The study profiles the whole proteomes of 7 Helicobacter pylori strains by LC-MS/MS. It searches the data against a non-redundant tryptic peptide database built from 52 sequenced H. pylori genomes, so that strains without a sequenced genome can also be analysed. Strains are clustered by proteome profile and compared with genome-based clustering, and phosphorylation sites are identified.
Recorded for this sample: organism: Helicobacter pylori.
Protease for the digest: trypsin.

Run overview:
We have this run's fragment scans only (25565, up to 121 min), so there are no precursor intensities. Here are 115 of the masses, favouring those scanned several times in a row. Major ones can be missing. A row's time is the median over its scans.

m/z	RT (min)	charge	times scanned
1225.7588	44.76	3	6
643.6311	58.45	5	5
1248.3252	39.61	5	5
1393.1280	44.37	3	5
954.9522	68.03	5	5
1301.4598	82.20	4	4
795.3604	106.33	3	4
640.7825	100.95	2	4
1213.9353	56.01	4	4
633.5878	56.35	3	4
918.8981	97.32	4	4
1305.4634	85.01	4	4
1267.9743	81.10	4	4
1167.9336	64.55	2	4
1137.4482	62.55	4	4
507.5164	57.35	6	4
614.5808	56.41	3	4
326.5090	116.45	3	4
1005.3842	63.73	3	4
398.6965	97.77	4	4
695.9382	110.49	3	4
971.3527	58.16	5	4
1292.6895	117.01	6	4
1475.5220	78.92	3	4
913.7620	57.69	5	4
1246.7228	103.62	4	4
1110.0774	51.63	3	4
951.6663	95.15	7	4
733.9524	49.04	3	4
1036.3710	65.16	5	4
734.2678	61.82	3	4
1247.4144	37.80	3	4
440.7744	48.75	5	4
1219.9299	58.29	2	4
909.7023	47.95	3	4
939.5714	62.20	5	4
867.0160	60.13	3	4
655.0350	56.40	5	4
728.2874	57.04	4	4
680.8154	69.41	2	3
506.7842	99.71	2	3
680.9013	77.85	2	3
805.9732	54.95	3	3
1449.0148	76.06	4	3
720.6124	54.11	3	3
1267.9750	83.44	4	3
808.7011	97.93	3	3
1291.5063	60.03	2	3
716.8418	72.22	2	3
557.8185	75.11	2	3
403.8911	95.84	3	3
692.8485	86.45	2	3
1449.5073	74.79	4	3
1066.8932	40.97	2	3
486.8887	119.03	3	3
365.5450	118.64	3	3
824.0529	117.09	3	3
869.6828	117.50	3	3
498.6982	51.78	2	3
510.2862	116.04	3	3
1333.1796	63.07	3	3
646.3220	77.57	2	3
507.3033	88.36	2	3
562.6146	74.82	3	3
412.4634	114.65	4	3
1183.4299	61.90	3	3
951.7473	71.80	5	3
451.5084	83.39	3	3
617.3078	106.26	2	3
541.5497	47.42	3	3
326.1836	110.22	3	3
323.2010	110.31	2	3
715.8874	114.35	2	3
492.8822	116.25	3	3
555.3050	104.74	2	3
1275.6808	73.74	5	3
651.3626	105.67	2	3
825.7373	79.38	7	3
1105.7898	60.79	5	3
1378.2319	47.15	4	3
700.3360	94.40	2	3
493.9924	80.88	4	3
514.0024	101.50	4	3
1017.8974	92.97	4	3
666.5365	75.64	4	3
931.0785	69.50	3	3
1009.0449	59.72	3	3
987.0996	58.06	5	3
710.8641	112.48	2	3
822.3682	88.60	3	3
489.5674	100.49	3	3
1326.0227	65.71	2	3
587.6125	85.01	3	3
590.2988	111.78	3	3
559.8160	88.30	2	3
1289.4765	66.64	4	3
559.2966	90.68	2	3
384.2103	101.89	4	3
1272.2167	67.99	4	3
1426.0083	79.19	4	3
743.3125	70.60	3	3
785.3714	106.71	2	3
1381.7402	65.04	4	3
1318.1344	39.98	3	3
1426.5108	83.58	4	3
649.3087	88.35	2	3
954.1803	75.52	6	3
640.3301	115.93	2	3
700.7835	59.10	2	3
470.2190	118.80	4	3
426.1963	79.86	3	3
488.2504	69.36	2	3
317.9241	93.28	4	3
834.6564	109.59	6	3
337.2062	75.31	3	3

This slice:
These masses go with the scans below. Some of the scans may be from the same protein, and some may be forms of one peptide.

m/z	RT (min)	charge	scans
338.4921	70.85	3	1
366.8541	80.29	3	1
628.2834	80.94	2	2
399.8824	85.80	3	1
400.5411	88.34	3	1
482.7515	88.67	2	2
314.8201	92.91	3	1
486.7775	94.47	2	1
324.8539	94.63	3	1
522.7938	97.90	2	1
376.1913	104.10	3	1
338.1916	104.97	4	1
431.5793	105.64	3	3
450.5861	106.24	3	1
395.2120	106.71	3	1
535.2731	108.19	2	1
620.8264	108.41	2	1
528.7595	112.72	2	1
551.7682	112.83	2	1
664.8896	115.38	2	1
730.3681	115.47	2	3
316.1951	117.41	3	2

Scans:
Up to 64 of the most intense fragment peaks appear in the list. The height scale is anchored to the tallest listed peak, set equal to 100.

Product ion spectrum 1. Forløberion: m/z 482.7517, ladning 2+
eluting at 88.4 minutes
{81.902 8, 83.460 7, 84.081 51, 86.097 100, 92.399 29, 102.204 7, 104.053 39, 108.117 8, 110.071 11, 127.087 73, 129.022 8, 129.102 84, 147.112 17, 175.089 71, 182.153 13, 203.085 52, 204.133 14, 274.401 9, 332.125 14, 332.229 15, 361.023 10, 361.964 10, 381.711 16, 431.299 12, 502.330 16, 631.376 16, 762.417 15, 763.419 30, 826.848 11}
Annotation: 147.112: y1 +K, 332.229: y2 +K[+57.0215], 431.299: y3 +V, 502.330: y4 +A, 631.376: y5 +E, 762.417: y6 +M, 381.711: y6^2, 203.085: b2 +AM, 129.102: y1-H2O, 175.089: a2, 332.125: int. MEA, 84.081: K-NH3 immonium, 104.053: M immonium
Ranking:
* AMMEAVK[+57.0215]K	75%
* another sequence or form	25%
Source protein: Putative peptidyl-prolyl cis-trans isomerase jhp_0161 (jhp_0161, Q9ZMQ7) (or a close relative), if the peptide is right

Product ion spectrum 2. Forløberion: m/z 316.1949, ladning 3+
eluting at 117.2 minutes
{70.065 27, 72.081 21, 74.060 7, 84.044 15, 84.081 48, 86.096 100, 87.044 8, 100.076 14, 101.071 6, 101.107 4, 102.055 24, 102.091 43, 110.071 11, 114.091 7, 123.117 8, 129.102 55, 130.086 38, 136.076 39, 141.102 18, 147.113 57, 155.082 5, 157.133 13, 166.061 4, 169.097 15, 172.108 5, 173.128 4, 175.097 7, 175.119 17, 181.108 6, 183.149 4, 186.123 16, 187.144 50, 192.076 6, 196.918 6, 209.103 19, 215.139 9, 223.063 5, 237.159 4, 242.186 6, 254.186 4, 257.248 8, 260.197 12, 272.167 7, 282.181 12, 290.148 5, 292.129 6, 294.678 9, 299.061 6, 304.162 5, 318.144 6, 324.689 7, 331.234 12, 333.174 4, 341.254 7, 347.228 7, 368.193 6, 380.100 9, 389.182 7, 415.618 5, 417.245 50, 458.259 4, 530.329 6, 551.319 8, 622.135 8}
Annotation: 147.113: y1 +K, 74.060: y1^2, 260.197: y2 +I, 331.234: y3 +A, 551.319: y5 +GY, 324.689: y6^2 +P, 417.245: y7^2 +K[+57.0215], 129.102: y1-H2O, 130.086: y1-NH3, 242.186: y2-H2O, 282.181: b2-NH3, 141.102: b2-H2O^2, 155.082: int. PG, 292.129: int. GYA, 318.144: int. PGY, 389.182: int. PGYA, 70.065: P immonium, 84.081: K-NH3 immonium, 86.096: L/I immonium, 101.107: K immonium, 136.076: Y immonium
Ranking:
* LK[+57.0215]PGYAIK	40%
* [+57.0215]-LKPGYAIK	35%
* another sequence or form	25%
The fragments leave the site open.
Source protein: Small ribosomal subunit protein bS1 (rpsA, P56008), if the peptide is right

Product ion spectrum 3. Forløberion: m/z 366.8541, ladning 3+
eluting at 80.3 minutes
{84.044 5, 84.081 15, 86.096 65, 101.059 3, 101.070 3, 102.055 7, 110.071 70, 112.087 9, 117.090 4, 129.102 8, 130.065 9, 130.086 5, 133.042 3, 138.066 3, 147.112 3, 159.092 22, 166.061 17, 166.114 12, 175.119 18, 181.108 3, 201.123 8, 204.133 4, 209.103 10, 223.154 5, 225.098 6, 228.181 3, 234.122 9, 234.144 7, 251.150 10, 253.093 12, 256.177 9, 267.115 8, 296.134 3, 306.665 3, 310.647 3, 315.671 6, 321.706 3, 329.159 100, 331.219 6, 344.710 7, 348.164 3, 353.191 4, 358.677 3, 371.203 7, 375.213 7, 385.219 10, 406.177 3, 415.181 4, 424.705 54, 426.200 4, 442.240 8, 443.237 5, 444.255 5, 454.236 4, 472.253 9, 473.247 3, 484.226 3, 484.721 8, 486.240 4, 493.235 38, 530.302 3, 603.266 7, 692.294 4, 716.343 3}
Annotation: 175.119: y1 +R, 331.219: y2 +R, 166.114: y2^2, 310.647: y4^2 +C[+57.0215]E, 424.705: y6^2 +DL, 493.235: y7^2 +H, 329.159: y7^3, 251.150: b2 +IH, 443.237: y3-NH3, 603.266: y4-NH3, 716.343: y5-NH3, 358.677: y5-NH3^2, 484.226: y7-H2O^2, 484.721: y7-NH3^2, 348.164: b3-H2O, 223.154: a2, 225.098: int. HD-CO, 253.093: int. HD, 84.044: E-H2O immonium, 86.096: L/I immonium, 102.055: E immonium, 110.071: H immonium, 112.087: R-NH3 immonium, 133.042: C(cam) immonium
Ranking:
* IHDLC[+57.0215]ERR	95%
Source protein: Ni/Fe hydrogenase (BIZ48_03020, A0A1Q9J9Y9)

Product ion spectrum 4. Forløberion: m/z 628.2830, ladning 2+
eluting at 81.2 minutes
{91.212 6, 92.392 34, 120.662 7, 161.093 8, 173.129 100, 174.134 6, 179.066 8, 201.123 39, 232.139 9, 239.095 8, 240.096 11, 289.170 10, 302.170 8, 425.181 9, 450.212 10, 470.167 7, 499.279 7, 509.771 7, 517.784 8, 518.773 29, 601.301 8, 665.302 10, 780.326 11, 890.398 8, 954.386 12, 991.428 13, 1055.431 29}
Annotation: 232.139: y2 +GR, 450.212: y4 +AM[+15.9949], 665.302: y6 +SQ, 780.326: y7 +D, 954.386: y9 +SS, 1055.431: y10 +T, 201.123: b2 +SI, 302.170: b3 +T, 601.301: y6-CH4SO, 425.181: y8-H2O^2, 890.398: y9-CH4SO, 173.129: a2, 174.134: a2 M+1
Ranking:
* SITSSDSQAM[+15.9949]GR	99%
Source protein: Urease subunit beta (ureB, P69996)

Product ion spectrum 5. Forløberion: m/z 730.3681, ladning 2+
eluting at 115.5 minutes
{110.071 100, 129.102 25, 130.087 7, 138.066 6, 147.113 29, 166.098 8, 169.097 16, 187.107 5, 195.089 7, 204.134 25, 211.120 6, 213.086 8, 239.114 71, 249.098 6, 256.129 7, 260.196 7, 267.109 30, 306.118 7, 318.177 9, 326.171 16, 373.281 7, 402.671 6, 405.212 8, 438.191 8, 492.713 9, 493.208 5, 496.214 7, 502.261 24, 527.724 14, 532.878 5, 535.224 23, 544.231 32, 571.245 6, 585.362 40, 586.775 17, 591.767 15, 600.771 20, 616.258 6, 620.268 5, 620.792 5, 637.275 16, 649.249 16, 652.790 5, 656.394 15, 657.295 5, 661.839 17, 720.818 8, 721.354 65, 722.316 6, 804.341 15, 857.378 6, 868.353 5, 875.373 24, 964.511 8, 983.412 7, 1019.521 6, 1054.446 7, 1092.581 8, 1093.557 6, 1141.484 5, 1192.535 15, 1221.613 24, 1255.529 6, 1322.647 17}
Annotation: 147.113: y1 +K, 260.196: y2 +I, 373.281: y3 +I, 585.362: y5 +PD, 656.394: y6 +A, 964.511: y10, 1092.581: y12 +GA, 1221.613: y13 +E, 1322.647: y14 +T, 661.839: y14^2, 239.114: b2 +HT, 496.214: b5 +EGA, 804.341: b9, 402.671: b9^2, 875.373: b10 +A, 438.191: b10^2, 544.231: b12^2 +PD, 600.771: b13^2 +I, 129.102: y1-H2O, 130.087: y1-NH3, 535.224: b6-H2O, 857.378: b10-H2O, 591.767: b13-H2O^2, 211.120: a2, 721.354: p-H2O^2, 169.097: int. AP, 195.089: int. GH, 213.086: int. PD, 326.171: int. PDI, 110.071: H immonium
Ranking:
* HTEGAGGGHAPDIIK	99%
Source protein: Urease subunit beta (ureB, P69996)

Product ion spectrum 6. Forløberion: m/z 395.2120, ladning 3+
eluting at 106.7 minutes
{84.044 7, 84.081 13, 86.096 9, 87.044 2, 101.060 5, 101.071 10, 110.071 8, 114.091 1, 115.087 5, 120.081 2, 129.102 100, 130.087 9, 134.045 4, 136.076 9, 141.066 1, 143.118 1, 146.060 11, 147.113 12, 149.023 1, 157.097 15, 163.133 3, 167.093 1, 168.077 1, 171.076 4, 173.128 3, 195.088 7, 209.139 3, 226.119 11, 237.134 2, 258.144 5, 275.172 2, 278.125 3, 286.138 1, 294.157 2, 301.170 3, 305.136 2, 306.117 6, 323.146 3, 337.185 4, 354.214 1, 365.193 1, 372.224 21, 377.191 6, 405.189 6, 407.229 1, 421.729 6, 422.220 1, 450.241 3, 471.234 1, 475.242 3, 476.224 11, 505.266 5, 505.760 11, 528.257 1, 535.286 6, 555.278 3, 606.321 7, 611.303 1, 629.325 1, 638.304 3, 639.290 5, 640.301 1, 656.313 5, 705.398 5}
Annotation: 147.113: y1 +K, 275.172: y2 +Q, 372.224: y3 +P, 535.286: y4 +Y, 606.321: y5 +A, 705.398: y6 +V, 421.729: y7^2 +H, 450.241: y8^2 +G, 157.097: b2 +GV, 130.087: y1-NH3, 258.144: y2-NH3, 354.214: y3-H2O, 505.760: y9-NH3^2, 129.102: a2, 167.093: int. GH-CO, 195.088: int. GH, 209.139: int. HV-CO, 226.119: int. PQ, 237.134: int. HV, 294.157: int. GHV, 323.146: int. QGH, 365.193: int. GHVA, 471.234: int. HVAY, 84.044: Q-NH3 immonium, 84.081: K-NH3 immonium, 101.071: Q immonium, 110.071: H immonium, 136.076: Y immonium
Ranking:
* GVQGHVAYPQK	99%
Source protein: Succinyl-diaminopimelate desuccinylase (dapE, O25002)

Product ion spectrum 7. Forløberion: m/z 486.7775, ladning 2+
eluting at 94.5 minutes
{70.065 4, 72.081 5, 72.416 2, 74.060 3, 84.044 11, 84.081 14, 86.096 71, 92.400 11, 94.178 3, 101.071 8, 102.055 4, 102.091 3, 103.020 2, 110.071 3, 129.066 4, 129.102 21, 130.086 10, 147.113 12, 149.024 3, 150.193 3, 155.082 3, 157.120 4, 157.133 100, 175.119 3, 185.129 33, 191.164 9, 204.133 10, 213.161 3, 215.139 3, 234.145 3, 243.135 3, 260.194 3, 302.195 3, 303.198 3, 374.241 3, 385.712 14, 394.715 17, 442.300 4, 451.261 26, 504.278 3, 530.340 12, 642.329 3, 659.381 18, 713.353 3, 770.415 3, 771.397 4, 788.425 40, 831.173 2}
Annotation: 147.113: y1 +K, 260.194: y2 +L, 530.340: y4 +NR, 659.381: y5 +E, 788.425: y6 +E, 394.715: y6^2, 451.261: y7^2 +L, 185.129: b2 +AL, 713.353: b6, 129.102: y1-H2O, 130.086: y1-NH3, 770.415: y6-H2O, 771.397: y6-NH3, 385.712: y6-H2O^2, 157.133: a2, 215.139: int. LE-CO, 243.135: int. LE, 84.044: E-H2O immonium, 84.081: K-NH3 immonium, 86.096: L/I immonium, 102.055: E immonium
Ranking:
* ALEENRLK	99%
Source protein: 2,3,4,5-tetrahydropyridine-2,6-carboxylate N-succinyltransferase (F7218_07465, A0A1Q2QF66)

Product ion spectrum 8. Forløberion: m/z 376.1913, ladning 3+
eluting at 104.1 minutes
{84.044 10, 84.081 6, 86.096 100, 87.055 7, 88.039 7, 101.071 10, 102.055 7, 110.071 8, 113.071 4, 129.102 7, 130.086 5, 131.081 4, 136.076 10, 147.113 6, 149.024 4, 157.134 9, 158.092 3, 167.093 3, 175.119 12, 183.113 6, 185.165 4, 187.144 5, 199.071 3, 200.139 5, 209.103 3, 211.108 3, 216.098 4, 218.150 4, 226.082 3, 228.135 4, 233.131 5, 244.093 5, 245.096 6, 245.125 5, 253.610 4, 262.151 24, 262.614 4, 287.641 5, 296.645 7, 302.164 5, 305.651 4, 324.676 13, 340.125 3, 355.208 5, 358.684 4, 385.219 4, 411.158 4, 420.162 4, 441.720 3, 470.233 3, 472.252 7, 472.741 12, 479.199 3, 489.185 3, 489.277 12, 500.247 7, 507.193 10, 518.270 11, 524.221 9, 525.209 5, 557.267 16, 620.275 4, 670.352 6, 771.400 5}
Annotation: 175.119: y1 +R, 262.151: y2 +S, 489.277: y4 +NI, 244.093: b2 +EN, 525.209: b4 +H[+57.0215]S, 158.092: y1-NH3, 245.125: y2-NH3, 472.252: y4-NH3, 226.082: b2-H2O, 420.162: b3-H2O, 507.193: b4-H2O, 620.275: b5-H2O, 102.055: a1, 216.098: a2, 200.139: int. IN-CO, 228.135: int. IN, 84.044: E-H2O immonium, 86.096: L/I immonium, 87.055: N immonium, 110.071: H immonium
Ranking:
* ENH[+57.0215]SINISR	70%
* another sequence or form	30%
Source protein: Small ribosomal subunit protein bS1 (rpsA, P56008), if the peptide is right

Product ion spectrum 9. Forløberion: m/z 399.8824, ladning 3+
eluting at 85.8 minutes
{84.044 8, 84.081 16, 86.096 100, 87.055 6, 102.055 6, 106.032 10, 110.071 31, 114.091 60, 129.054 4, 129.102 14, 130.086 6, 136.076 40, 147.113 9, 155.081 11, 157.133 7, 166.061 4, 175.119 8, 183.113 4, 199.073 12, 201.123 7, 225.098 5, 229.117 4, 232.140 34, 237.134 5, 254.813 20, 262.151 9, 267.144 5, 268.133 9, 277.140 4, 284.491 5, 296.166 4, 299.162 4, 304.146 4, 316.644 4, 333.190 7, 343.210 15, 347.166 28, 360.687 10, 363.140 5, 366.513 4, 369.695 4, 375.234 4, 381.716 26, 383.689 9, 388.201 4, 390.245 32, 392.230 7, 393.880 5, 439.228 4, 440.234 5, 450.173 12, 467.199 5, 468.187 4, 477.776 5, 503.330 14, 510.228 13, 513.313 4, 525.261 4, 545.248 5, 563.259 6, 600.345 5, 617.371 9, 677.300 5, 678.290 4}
Annotation: 147.113: y1 +K, 390.245: y3 +SR, 503.330: y4 +I, 617.371: y5 +N, 477.776: y8^2 +HSI, 468.187: b4, 129.102: y1-H2O, 130.086: y1-NH3, 600.345: y5-NH3, 363.140: b3-H2O, 450.173: b4-H2O, 563.259: b5-H2O, 677.300: b6-H2O, 102.055: a1, 393.880: p-H2O^3, 84.044: E-H2O immonium, 84.081: K-NH3 immonium, 86.096: L/I immonium, 87.055: N immonium, 110.071: H immonium
Ranking:
* ENHSINISRK	99%
Source protein: Small ribosomal subunit protein bS1 (rpsA, P56008)

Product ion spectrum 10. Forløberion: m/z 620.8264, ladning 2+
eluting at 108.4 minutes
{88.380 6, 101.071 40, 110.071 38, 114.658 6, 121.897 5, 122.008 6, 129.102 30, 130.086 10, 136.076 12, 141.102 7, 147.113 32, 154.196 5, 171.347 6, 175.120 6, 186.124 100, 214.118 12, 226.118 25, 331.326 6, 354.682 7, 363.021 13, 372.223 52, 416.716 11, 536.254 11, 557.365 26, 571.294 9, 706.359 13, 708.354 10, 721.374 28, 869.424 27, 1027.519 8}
Relative to scan 6, this peptide measures about 57.02 Da heavier. Recurring here: that scan's y1 and y3. Moved by the same mass: scan 6's b2 to 214.118.
Annotation: 147.113: y1 +K, 372.223: y3 +PQ, 1027.519: y9, 214.118: b2 +[+57.0215]-GV, 536.254: b5 +QGH, 706.359: b7 +VA, 869.424: b8 +Y, 129.102: y1-H2O, 130.086: y1-NH3, 186.124: a2, 226.118: int. PQ, 101.071: Q immonium, 110.071: H immonium, 136.076: Y immonium
Ranking:
* [+57.0215]-GVQGHVAYPQK	55%
* another sequence or form	45%
Source protein: Succinyl-diaminopimelate desuccinylase (dapE, O25002), if the peptide is right

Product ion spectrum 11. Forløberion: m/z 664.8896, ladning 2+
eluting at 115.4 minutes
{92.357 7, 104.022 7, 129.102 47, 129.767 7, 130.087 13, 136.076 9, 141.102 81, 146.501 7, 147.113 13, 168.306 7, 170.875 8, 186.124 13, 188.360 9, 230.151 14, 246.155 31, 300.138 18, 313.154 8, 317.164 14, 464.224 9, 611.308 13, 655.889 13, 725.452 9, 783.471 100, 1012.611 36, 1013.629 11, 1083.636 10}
Annotation: 246.155: y2 +AR, 783.471: y7, 1012.611: y9 +TK, 317.164: b2 +KM[+57.0215], 1083.636: b9, 300.138: b2-NH3, 655.889: p-H2O^2, 230.151: int. TK
Ranking:
* KM[+57.0215]TKPVVIEAR	25%
* K[+57.0215]MTKPVVIEAR	10%
* [+57.0215]-KMTKPVVIEAR	5%
* another sequence or form	60%
The fragments leave the site open.
Source protein: SPOR domain-containing protein (F7218_00255, A0A7K1NY59), if the peptide is right

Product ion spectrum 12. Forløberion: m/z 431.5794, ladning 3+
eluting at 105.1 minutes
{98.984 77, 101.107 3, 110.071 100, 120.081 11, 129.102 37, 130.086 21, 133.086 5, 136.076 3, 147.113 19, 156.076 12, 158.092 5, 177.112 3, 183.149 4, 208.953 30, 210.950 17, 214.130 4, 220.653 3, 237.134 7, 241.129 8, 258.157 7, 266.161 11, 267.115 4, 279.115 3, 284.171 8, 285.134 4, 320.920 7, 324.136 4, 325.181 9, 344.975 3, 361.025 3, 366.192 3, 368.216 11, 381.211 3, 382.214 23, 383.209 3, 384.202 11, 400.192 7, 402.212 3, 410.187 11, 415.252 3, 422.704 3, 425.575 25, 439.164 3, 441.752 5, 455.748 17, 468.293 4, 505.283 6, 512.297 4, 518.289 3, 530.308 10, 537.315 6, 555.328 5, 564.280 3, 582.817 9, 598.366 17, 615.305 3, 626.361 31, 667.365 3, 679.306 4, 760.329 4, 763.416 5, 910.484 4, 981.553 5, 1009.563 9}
Annotation: 147.113: y1 +K, 284.171: y2 +H, 530.308: y4 +FV, 667.365: y5 +H, 518.289: y9^2, 258.157: b2 +TR, 468.293: b4 +PL, 555.328: b5 +S, 626.361: b6 +A, 763.416: b7 +H, 382.214: b7^2, 910.484: b8 +F, 455.748: b8^2, 1009.563: b9 +V, 505.283: b9^2, 129.102: y1-H2O, 130.086: y1-NH3, 266.161: y2-H2O, 512.297: y4-H2O, 241.129: b2-NH3, 537.315: b5-H2O, 598.366: a6, 425.575: p-H2O^3, 237.134: int. VH, 285.134: int. HF, 384.202: int. HFV, 101.107: K immonium, 110.071: H immonium, 120.081: F immonium
Ranking:
* TRPLSAHFVHK	99%
Source protein: carbonic anhydrase (BB413_06465, A0A2A6XFN4)

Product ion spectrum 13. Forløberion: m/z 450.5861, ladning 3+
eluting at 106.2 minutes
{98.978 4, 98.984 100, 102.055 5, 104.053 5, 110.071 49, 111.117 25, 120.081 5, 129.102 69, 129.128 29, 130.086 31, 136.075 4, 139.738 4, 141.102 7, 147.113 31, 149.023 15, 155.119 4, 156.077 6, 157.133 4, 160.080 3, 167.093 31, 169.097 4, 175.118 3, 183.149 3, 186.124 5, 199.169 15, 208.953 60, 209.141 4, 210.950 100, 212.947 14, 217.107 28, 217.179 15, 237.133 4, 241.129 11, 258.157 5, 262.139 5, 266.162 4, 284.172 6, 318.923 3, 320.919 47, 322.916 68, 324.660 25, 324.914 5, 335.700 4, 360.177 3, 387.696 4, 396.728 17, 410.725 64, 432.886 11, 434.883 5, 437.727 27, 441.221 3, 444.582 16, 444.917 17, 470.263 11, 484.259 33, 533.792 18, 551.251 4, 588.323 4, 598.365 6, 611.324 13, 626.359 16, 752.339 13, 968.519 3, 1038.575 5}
Against scan 12, the neutral mass is about 57.02 Da heavier. Recurring here: scan 12's b2, b6, y1 and y2. Shifted by that mass, divided by the ion's charge: that scan's b7^2 to 410.725, b8^2 to 484.259, b9^2 to 533.792.
Annotation: 147.113: y1 +K, 284.172: y2 +H, 258.157: b2 +TR, 626.359: b6, 410.725: b7^2 +H[+57.0215], 484.259: b8^2 +F, 533.792: b9^2 +V, 129.102: y1-H2O, 130.086: y1-NH3, 266.162: y2-H2O, 241.129: b2-NH3, 598.365: a6, 444.582: p-H2O^3, 110.071: H immonium, 120.081: F immonium, 444.917: p-H2O^3 M+1
Ranking:
* TRPLSAH[+57.0215]FVHK	90%
Source protein: carbonic anhydrase (BB413_06465, A0A2A6XFN4)

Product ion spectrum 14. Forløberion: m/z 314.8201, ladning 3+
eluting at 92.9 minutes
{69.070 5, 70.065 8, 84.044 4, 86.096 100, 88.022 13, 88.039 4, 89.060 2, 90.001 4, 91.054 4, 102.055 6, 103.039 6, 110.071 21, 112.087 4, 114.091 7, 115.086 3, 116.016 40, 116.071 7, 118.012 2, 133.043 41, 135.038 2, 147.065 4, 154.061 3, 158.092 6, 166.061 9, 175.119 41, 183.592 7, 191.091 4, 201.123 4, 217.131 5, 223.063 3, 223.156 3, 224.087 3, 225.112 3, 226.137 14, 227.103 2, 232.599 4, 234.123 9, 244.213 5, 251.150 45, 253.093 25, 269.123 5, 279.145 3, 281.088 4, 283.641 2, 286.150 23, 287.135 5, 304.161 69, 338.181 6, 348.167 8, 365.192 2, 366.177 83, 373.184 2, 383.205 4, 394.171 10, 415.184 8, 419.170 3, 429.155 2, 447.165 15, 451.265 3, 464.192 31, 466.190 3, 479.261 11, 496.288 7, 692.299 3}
Against scan 3, the neutral mass is about 156.10 Da lighter. Shared peaks include that scan's b2 and y1. Shifted by that mass, divided by the ion's charge: scan 3's y4^2 to 232.599 (y3^2 here), y7^2 to 415.184 (y6^2 here).
Annotation: 175.119: y1 +R, 304.161: y2 +E, 464.192: y3 +C[+57.0215], 232.599: y3^2, 692.299: y5 +DL, 415.184: y6^2 +H, 251.150: b2 +IH, 366.177: b3 +D, 183.592: b3^2, 479.261: b4 +L, 158.092: y1-NH3, 286.150: y2-H2O, 287.135: y2-NH3, 447.165: y3-NH3, 224.087: y3-NH3^2, 348.167: b3-H2O, 223.156: a2, 338.181: a3, 451.265: a4, 253.093: int. HD, 84.044: E-H2O immonium, 86.096: L/I immonium, 88.039: D immonium, 102.055: E immonium, 110.071: H immonium, 112.087: R-NH3 immonium, 133.043: C(cam) immonium
Ranking:
* IHDLC[+57.0215]ER	98%
Source protein: Ni/Fe hydrogenase (BIZ48_03020, A0A1Q9J9Y9)

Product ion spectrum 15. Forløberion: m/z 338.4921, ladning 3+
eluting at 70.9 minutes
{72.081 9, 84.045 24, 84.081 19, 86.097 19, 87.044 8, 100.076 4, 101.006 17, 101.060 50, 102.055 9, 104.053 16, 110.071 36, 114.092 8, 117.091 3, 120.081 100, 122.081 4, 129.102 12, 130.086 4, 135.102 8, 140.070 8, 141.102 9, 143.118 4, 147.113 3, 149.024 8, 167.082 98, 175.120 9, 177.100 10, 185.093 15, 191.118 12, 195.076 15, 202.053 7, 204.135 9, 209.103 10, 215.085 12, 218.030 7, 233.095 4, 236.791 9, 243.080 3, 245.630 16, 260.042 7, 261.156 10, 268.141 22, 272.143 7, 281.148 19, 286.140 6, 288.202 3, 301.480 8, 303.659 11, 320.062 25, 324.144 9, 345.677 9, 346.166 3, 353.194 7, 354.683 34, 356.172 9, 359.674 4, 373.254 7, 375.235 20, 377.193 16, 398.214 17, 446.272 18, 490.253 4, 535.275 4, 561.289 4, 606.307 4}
Annotation: 147.113: y1 +K, 204.135: y2 +G, 398.214: y3 +H[+57.0215], 535.275: y4 +H, 268.141: y4^2, 606.307: y5 +A, 303.659: y5^2, 377.193: y6^2 +F, 129.102: y1-H2O, 130.086: y1-NH3, 243.080: b2-H2O, 102.055: a1, 233.095: a2, 356.172: int. FAH, 84.045: E-H2O immonium, 84.081: K-NH3 immonium, 104.053: M immonium, 110.071: H immonium, 120.081: F immonium
Ranking:
* EMFAHH[+57.0215]GK	70%
* another sequence or form	30%
Source protein: Urease subunit beta (ureB, P69996), if the peptide is right

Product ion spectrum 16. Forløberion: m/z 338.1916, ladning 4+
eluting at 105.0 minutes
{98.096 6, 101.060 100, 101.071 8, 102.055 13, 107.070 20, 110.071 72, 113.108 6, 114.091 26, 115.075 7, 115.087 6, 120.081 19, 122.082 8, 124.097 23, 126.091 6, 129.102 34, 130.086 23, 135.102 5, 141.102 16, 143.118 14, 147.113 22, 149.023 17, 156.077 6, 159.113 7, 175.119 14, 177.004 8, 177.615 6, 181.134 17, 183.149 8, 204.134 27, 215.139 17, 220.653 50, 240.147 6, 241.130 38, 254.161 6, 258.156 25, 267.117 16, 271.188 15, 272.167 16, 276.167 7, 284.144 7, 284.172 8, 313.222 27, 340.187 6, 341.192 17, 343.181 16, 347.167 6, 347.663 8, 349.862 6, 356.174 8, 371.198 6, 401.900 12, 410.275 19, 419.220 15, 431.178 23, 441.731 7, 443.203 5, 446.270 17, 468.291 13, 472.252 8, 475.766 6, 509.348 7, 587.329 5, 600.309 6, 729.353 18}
Against scan 12, this peptide measures about 57.02 Da heavier. The peaks in common include that scan's b2, b4 and y1. Shifted by that mass: that scan's y2 to 341.192, y4 to 587.329.
Annotation: 147.113: y1 +K, 341.192: y2 +H[+57.0215], 587.329: y4 +FV, 441.731: y7^2 +SAH, 258.156: b2 +TR, 468.291: b4 +PL, 129.102: y1-H2O, 130.086: y1-NH3, 240.147: b2-H2O, 241.130: b2-NH3, 443.203: int. SAHF, 110.071: H immonium, 120.081: F immonium
Ranking:
* TRPLSAHFVH[+57.0215]K	70%
* another sequence or form	30%
Source protein: carbonic anhydrase (BB413_06465, A0A2A6XFN4), if the peptide is right

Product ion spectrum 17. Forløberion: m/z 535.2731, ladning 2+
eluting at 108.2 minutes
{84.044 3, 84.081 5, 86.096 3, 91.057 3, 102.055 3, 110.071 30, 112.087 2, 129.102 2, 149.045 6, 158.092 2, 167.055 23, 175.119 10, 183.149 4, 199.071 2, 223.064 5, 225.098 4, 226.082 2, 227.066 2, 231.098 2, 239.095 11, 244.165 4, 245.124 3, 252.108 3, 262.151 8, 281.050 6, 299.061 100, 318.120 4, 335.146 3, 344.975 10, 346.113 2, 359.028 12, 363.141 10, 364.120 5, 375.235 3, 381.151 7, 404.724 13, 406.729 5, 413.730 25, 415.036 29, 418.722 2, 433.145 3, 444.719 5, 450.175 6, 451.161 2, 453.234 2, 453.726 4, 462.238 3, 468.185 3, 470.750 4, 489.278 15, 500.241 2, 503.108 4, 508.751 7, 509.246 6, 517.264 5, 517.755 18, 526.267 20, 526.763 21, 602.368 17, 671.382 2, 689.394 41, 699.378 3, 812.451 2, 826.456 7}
Compared with scan 9, the neutral mass is about 128.09 Da lighter. Shared peaks include that scan's b4. Moved by the same mass, divided by the ion's charge: that scan's y3 to 262.151 (y2 here), y4 to 375.235 (y3 here), y5 to 489.278 (y4 here), y8^2 to 413.730 (y7^2 here).
Annotation: 175.119: y1 +R, 262.151: y2 +S, 375.235: y3 +I, 489.278: y4 +N, 689.394: y6 +SI, 826.456: y7 +H, 413.730: y7^2, 470.750: y8^2 +N, 381.151: b3 +ENH, 468.185: b4 +S, 158.092: y1-NH3, 245.124: y2-NH3, 671.382: y6-H2O, 404.724: y7-H2O^2, 462.238: y8-NH3^2, 226.082: b2-H2O, 227.066: b2-NH3, 363.141: b3-H2O, 450.175: b4-H2O, 451.161: b4-NH3, 102.055: a1, 526.267: p-H2O^2, 526.763: p-NH3^2, 225.098: int. HS, 252.108: int. NH, 84.044: E-H2O immonium, 86.096: L/I immonium, 110.071: H immonium, 112.087: R-NH3 immonium
Ranking:
* ENHSINISR	99%
Source protein: Small ribosomal subunit protein bS1 (rpsA, P56008)

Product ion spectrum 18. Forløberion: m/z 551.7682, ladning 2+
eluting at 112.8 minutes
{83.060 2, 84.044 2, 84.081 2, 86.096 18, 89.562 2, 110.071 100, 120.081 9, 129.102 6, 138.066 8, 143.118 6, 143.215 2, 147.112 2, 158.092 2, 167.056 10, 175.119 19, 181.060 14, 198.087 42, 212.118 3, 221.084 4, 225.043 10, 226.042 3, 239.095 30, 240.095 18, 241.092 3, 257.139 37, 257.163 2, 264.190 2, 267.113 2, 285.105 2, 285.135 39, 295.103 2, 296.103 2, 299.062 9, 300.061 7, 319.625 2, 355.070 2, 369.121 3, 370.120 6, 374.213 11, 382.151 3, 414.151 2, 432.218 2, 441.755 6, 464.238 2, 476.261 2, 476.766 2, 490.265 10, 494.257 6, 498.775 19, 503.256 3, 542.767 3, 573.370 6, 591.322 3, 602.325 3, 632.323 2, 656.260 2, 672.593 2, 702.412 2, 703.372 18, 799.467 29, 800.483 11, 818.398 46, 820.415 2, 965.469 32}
Annotation: 175.119: y1 +R, 374.213: y4 +AGA, 503.256: y5 +E, 602.325: y6 +V, 703.372: y7 +T, 818.398: y8 +D, 965.469: y9 +F, 285.135: b2 +HF, 158.092: y1-NH3, 382.151: b3-H2O, 257.139: a2, 542.767: p-H2O^2, 84.044: E-H2O immonium, 110.071: H immonium, 120.081: F immonium
Ranking:
* HFDTVEAGAR	99%
Source protein: Ligand-gated channel (CV728_08445, A0A518YHH2)

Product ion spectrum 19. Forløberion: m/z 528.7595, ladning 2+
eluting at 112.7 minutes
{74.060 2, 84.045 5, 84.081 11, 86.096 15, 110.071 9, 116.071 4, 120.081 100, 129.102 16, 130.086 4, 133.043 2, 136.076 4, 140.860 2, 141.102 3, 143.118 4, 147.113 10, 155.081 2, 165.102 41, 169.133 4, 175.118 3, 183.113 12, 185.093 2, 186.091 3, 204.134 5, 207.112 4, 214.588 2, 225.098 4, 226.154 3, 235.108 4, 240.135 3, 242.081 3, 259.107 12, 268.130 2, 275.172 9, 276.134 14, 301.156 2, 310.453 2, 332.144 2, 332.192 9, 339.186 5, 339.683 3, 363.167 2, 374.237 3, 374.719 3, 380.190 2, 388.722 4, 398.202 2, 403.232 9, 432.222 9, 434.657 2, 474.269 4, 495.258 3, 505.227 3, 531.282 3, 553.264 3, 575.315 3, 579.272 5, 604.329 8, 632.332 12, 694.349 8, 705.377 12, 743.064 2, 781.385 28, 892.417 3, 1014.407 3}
Annotation: 147.113: y1 +K, 332.192: y3 +NA, 403.232: y4 +A, 474.269: y5 +A, 694.349: y7 +GY, 781.385: y8 +S, 276.134: b2 +FQ, 363.167: b3 +S, 129.102: y1-H2O, 130.086: y1-NH3, 892.417: y9-NH3, 259.107: b2-NH3, 207.112: int. YA-CO, 235.108: int. YA, 84.045: Q-NH3 immonium, 84.081: K-NH3 immonium, 120.081: F immonium, 136.076: Y immonium
Ranking:
* FQSGYAANAK	99%
Source protein: Flagellar hook-associated protein 1 (BB406_07590, A0AAE5NZC0)

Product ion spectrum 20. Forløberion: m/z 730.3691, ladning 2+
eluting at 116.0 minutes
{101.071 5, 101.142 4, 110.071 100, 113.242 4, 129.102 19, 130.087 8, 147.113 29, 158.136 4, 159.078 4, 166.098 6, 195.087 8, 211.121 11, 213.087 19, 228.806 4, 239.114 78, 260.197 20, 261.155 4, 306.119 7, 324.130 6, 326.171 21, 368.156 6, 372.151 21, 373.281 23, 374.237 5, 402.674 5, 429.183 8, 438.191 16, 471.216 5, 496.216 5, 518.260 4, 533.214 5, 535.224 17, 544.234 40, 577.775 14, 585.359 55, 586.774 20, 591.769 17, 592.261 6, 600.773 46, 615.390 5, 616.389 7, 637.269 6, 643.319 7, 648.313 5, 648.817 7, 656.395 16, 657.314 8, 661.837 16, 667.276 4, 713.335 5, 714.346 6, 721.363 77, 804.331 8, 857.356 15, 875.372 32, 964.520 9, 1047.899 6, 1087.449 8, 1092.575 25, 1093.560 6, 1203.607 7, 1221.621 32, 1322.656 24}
Same precursor as scan 5. Recurring here: that scan's y3, y5, y6, y10, y12, y13, y14 and y14^2.
Annotation: 147.113: y1 +K, 260.197: y2 +I, 373.281: y3 +I, 585.359: y5 +PD, 656.395: y6 +A, 964.520: y10, 1092.575: y12 +GA, 1221.621: y13 +E, 1322.656: y14 +T, 661.837: y14^2, 239.114: b2 +HT, 368.156: b3 +E, 496.216: b5 +GA, 667.276: b8 +GGG, 804.331: b9 +H, 402.674: b9^2, 875.372: b10 +A, 438.191: b10^2, 1087.449: b12 +PD, 544.234: b12^2, 600.773: b13^2 +I, 657.314: b14^2 +I, 129.102: y1-H2O, 130.087: y1-NH3, 1203.607: y13-H2O, 535.224: b6-H2O, 857.356: b10-H2O, 429.183: b10-H2O^2, 591.769: b13-H2O^2, 648.313: b14-H2O^2, 211.121: a2, 721.363: p-H2O^2, 195.087: int. GH, 213.087: int. PD, 326.171: int. PDI, 110.071: H immonium, 648.817: b14-H2O^2 M+1
Ranking:
* HTEGAGGGHAPDIIK	99%
Source protein: Urease subunit beta (ureB, P69996)

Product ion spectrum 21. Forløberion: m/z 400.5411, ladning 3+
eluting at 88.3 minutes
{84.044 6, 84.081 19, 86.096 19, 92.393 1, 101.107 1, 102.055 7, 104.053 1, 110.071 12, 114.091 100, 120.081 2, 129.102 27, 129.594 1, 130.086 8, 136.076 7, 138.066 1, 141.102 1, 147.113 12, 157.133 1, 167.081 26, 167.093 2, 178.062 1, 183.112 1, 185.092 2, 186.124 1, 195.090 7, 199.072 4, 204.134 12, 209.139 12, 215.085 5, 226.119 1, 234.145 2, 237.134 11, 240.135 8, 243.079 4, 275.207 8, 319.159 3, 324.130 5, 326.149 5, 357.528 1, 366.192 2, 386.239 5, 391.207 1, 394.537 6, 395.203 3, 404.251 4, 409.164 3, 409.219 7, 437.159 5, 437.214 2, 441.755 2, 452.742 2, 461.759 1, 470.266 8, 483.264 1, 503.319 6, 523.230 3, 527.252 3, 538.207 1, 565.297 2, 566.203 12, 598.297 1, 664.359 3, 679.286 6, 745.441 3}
Annotation: 147.113: y1 +K, 275.207: y2 +K, 404.251: y3 +E, 503.319: y4 +V, 745.441: y6 +EI, 441.755: y7^2 +H, 470.266: y8^2 +G, 357.528: y9^3 +M, 527.252: b9^2, 129.102: y1-H2O, 130.086: y1-NH3, 129.594: y2-NH3^2, 386.239: y3-H2O, 461.759: y8-NH3^2, 243.079: b2-H2O, 437.159: b4-H2O, 566.203: b5-H2O, 679.286: b6-H2O, 102.055: a1, 394.537: p-H2O^3, 324.130: int. GHE, 437.214: int. GHEI, 84.044: E-H2O immonium, 84.081: K-NH3 immonium, 86.096: L/I immonium, 101.107: K immonium, 104.053: M immonium, 110.071: H immonium
Ranking:
* EMGHEIVEKK	99%
Source protein: Glutamyl-tRNA(Gln) amidotransferase subunit A (gatA, P56114)

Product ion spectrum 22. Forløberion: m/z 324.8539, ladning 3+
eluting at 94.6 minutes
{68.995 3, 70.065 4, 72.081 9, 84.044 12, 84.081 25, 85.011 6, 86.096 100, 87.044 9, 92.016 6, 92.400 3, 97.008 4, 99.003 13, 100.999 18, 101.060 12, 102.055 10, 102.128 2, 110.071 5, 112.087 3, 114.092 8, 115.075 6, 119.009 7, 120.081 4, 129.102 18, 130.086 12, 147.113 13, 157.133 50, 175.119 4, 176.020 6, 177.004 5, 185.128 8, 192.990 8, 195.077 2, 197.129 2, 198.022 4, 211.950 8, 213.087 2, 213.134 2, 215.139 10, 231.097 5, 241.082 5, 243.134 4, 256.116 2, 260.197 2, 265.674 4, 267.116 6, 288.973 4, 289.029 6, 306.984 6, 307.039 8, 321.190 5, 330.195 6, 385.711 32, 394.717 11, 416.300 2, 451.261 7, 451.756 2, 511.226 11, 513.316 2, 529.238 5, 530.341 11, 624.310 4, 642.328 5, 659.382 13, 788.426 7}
Same neutral mass as scan 7, in a different charge state and at about the same time. Recurring here: scan 7's b2, y1, y2, y4, y5, y6, y6^2 and y7^2.
Annotation: 147.113: y1 +K, 260.197: y2 +L, 416.300: y3 +R, 530.341: y4 +N, 265.674: y4^2, 659.382: y5 +E, 330.195: y5^2, 788.426: y6 +E, 394.717: y6^2, 451.261: y7^2 +L, 185.128: b2 +AL, 129.102: y1-H2O, 130.086: y1-NH3, 513.316: y4-NH3, 321.190: y5-H2O^2, 385.711: y6-H2O^2, 157.133: a2, 215.139: int. LE-CO, 243.134: int. LE, 529.238: int. EENR, 84.044: E-H2O immonium, 84.081: K-NH3 immonium, 86.096: L/I immonium, 102.055: E immonium, 112.087: R-NH3 immonium
Ranking:
* ALEENRLK	99%
Source protein: 2,3,4,5-tetrahydropyridine-2,6-carboxylate N-succinyltransferase (F7218_07465, A0A1Q2QF66)

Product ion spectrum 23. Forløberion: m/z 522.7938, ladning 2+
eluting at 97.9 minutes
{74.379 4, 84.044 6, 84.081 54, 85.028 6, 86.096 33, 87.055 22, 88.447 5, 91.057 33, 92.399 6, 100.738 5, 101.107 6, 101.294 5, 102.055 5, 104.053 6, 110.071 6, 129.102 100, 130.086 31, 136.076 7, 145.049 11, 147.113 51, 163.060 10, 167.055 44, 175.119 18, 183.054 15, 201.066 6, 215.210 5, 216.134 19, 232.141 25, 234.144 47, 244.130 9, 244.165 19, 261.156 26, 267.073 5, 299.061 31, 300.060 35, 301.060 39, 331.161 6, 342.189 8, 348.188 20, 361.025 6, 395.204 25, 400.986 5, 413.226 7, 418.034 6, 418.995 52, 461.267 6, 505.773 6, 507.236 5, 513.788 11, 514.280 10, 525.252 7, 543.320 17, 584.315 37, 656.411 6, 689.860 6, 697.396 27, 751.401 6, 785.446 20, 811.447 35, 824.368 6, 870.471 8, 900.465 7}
Annotation: 147.113: y1 +K, 234.144: y2 +S, 348.188: y3 +N, 461.267: y4 +I, 342.189: b3 +ANR, 584.315: b5 +LE, 697.396: b6 +I, 811.447: b7 +N, 129.102: y1-H2O, 130.086: y1-NH3, 216.134: y2-H2O, 331.161: y3-NH3, 513.788: p-H2O^2, 514.280: p-NH3^2, 84.044: E-H2O immonium, 84.081: K-NH3 immonium, 86.096: L/I immonium, 87.055: N immonium, 101.107: K immonium, 102.055: E immonium
Ranking:
* ANRLEINSK	99%
Source protein: Restriction endonuclease (HG562_01820, A0AAE7PLY7)

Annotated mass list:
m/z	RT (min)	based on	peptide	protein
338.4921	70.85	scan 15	EMFAHH[+57.0215]GK (uncertain)	ureB, if the peptide is right
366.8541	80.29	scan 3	IHDLC[+57.0215]ERR	Ni/Fe hydrogenase (A0A1Q9J9Y9)
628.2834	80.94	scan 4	SITSSDSQAM[+15.9949]GR	ureB
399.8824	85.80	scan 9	ENHSINISRK	rpsA
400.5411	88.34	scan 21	EMGHEIVEKK	gatA
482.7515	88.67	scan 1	AMMEAVK[+57.0215]K (uncertain)	jhp_0161 (or a close relative), if the peptide is right
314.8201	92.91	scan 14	IHDLC[+57.0215]ER	Ni/Fe hydrogenase (A0A1Q9J9Y9)
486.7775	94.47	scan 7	ALEENRLK	2,3,4,5-tetrahydropyridine-2,6-carboxylate N-succinyltransferase (A0A1Q2QF66)
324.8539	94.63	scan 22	ALEENRLK	2,3,4,5-tetrahydropyridine-2,6-carboxylate N-succinyltransferase (A0A1Q2QF66)
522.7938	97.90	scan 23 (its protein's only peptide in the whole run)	ANRLEINSK	Restriction endonuclease (A0AAE7PLY7) (rests on one peptide)
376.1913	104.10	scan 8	ENH[+57.0215]SINISR (uncertain)	rpsA, if the peptide is right
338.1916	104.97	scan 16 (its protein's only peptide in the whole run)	TRPLSAHFVH[+57.0215]K (uncertain)	carbonic anhydrase (A0A2A6XFN4), if the peptide is right (rests on one peptide)
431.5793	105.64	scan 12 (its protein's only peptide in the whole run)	TRPLSAHFVHK	carbonic anhydrase (A0A2A6XFN4) (rests on one peptide)
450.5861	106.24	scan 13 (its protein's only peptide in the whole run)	TRPLSAH[+57.0215]FVHK	carbonic anhydrase (A0A2A6XFN4) (rests on one peptide)
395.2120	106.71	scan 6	GVQGHVAYPQK	dapE
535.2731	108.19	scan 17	ENHSINISR	rpsA
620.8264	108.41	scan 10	[+57.0215]-GVQGHVAYPQK (uncertain)	dapE, if the peptide is right
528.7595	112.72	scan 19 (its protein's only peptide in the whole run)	FQSGYAANAK	Flagellar hook-associated protein 1 (A0AAE5NZC0) (rests on one peptide)
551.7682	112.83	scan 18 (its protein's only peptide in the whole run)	HFDTVEAGAR	Ligand-gated channel (A0A518YHH2) (rests on one peptide)
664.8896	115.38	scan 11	KM[+57.0215]TKPVVIEAR (only a guess)	SPOR domain-containing protein (A0A7K1NY59), if the peptide is right
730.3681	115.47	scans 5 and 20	HTEGAGGGHAPDIIK	ureB
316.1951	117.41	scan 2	LK[+57.0215]PGYAIK (only a guess)	rpsA, if the peptide is right

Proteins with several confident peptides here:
- Scans 3 and 14: 2 peptides of Ni/Fe hydrogenase (BIZ48_03020, A0A1Q9J9Y9). These scans cover residues 255-262 of its 384 residues.
- Scans 4, 5 and 20: 2 peptides of Urease subunit beta (ureB, P69996). These scans cover residues 274-288 and 357-368 of its 569 residues. Scan 15 may belong here too.
- Scans 9 and 17: 2 peptides of Small ribosomal subunit protein bS1 (rpsA, P56008). These scans cover residues 174-183 of its 556 residues. Scans 2 and 8 may belong here too.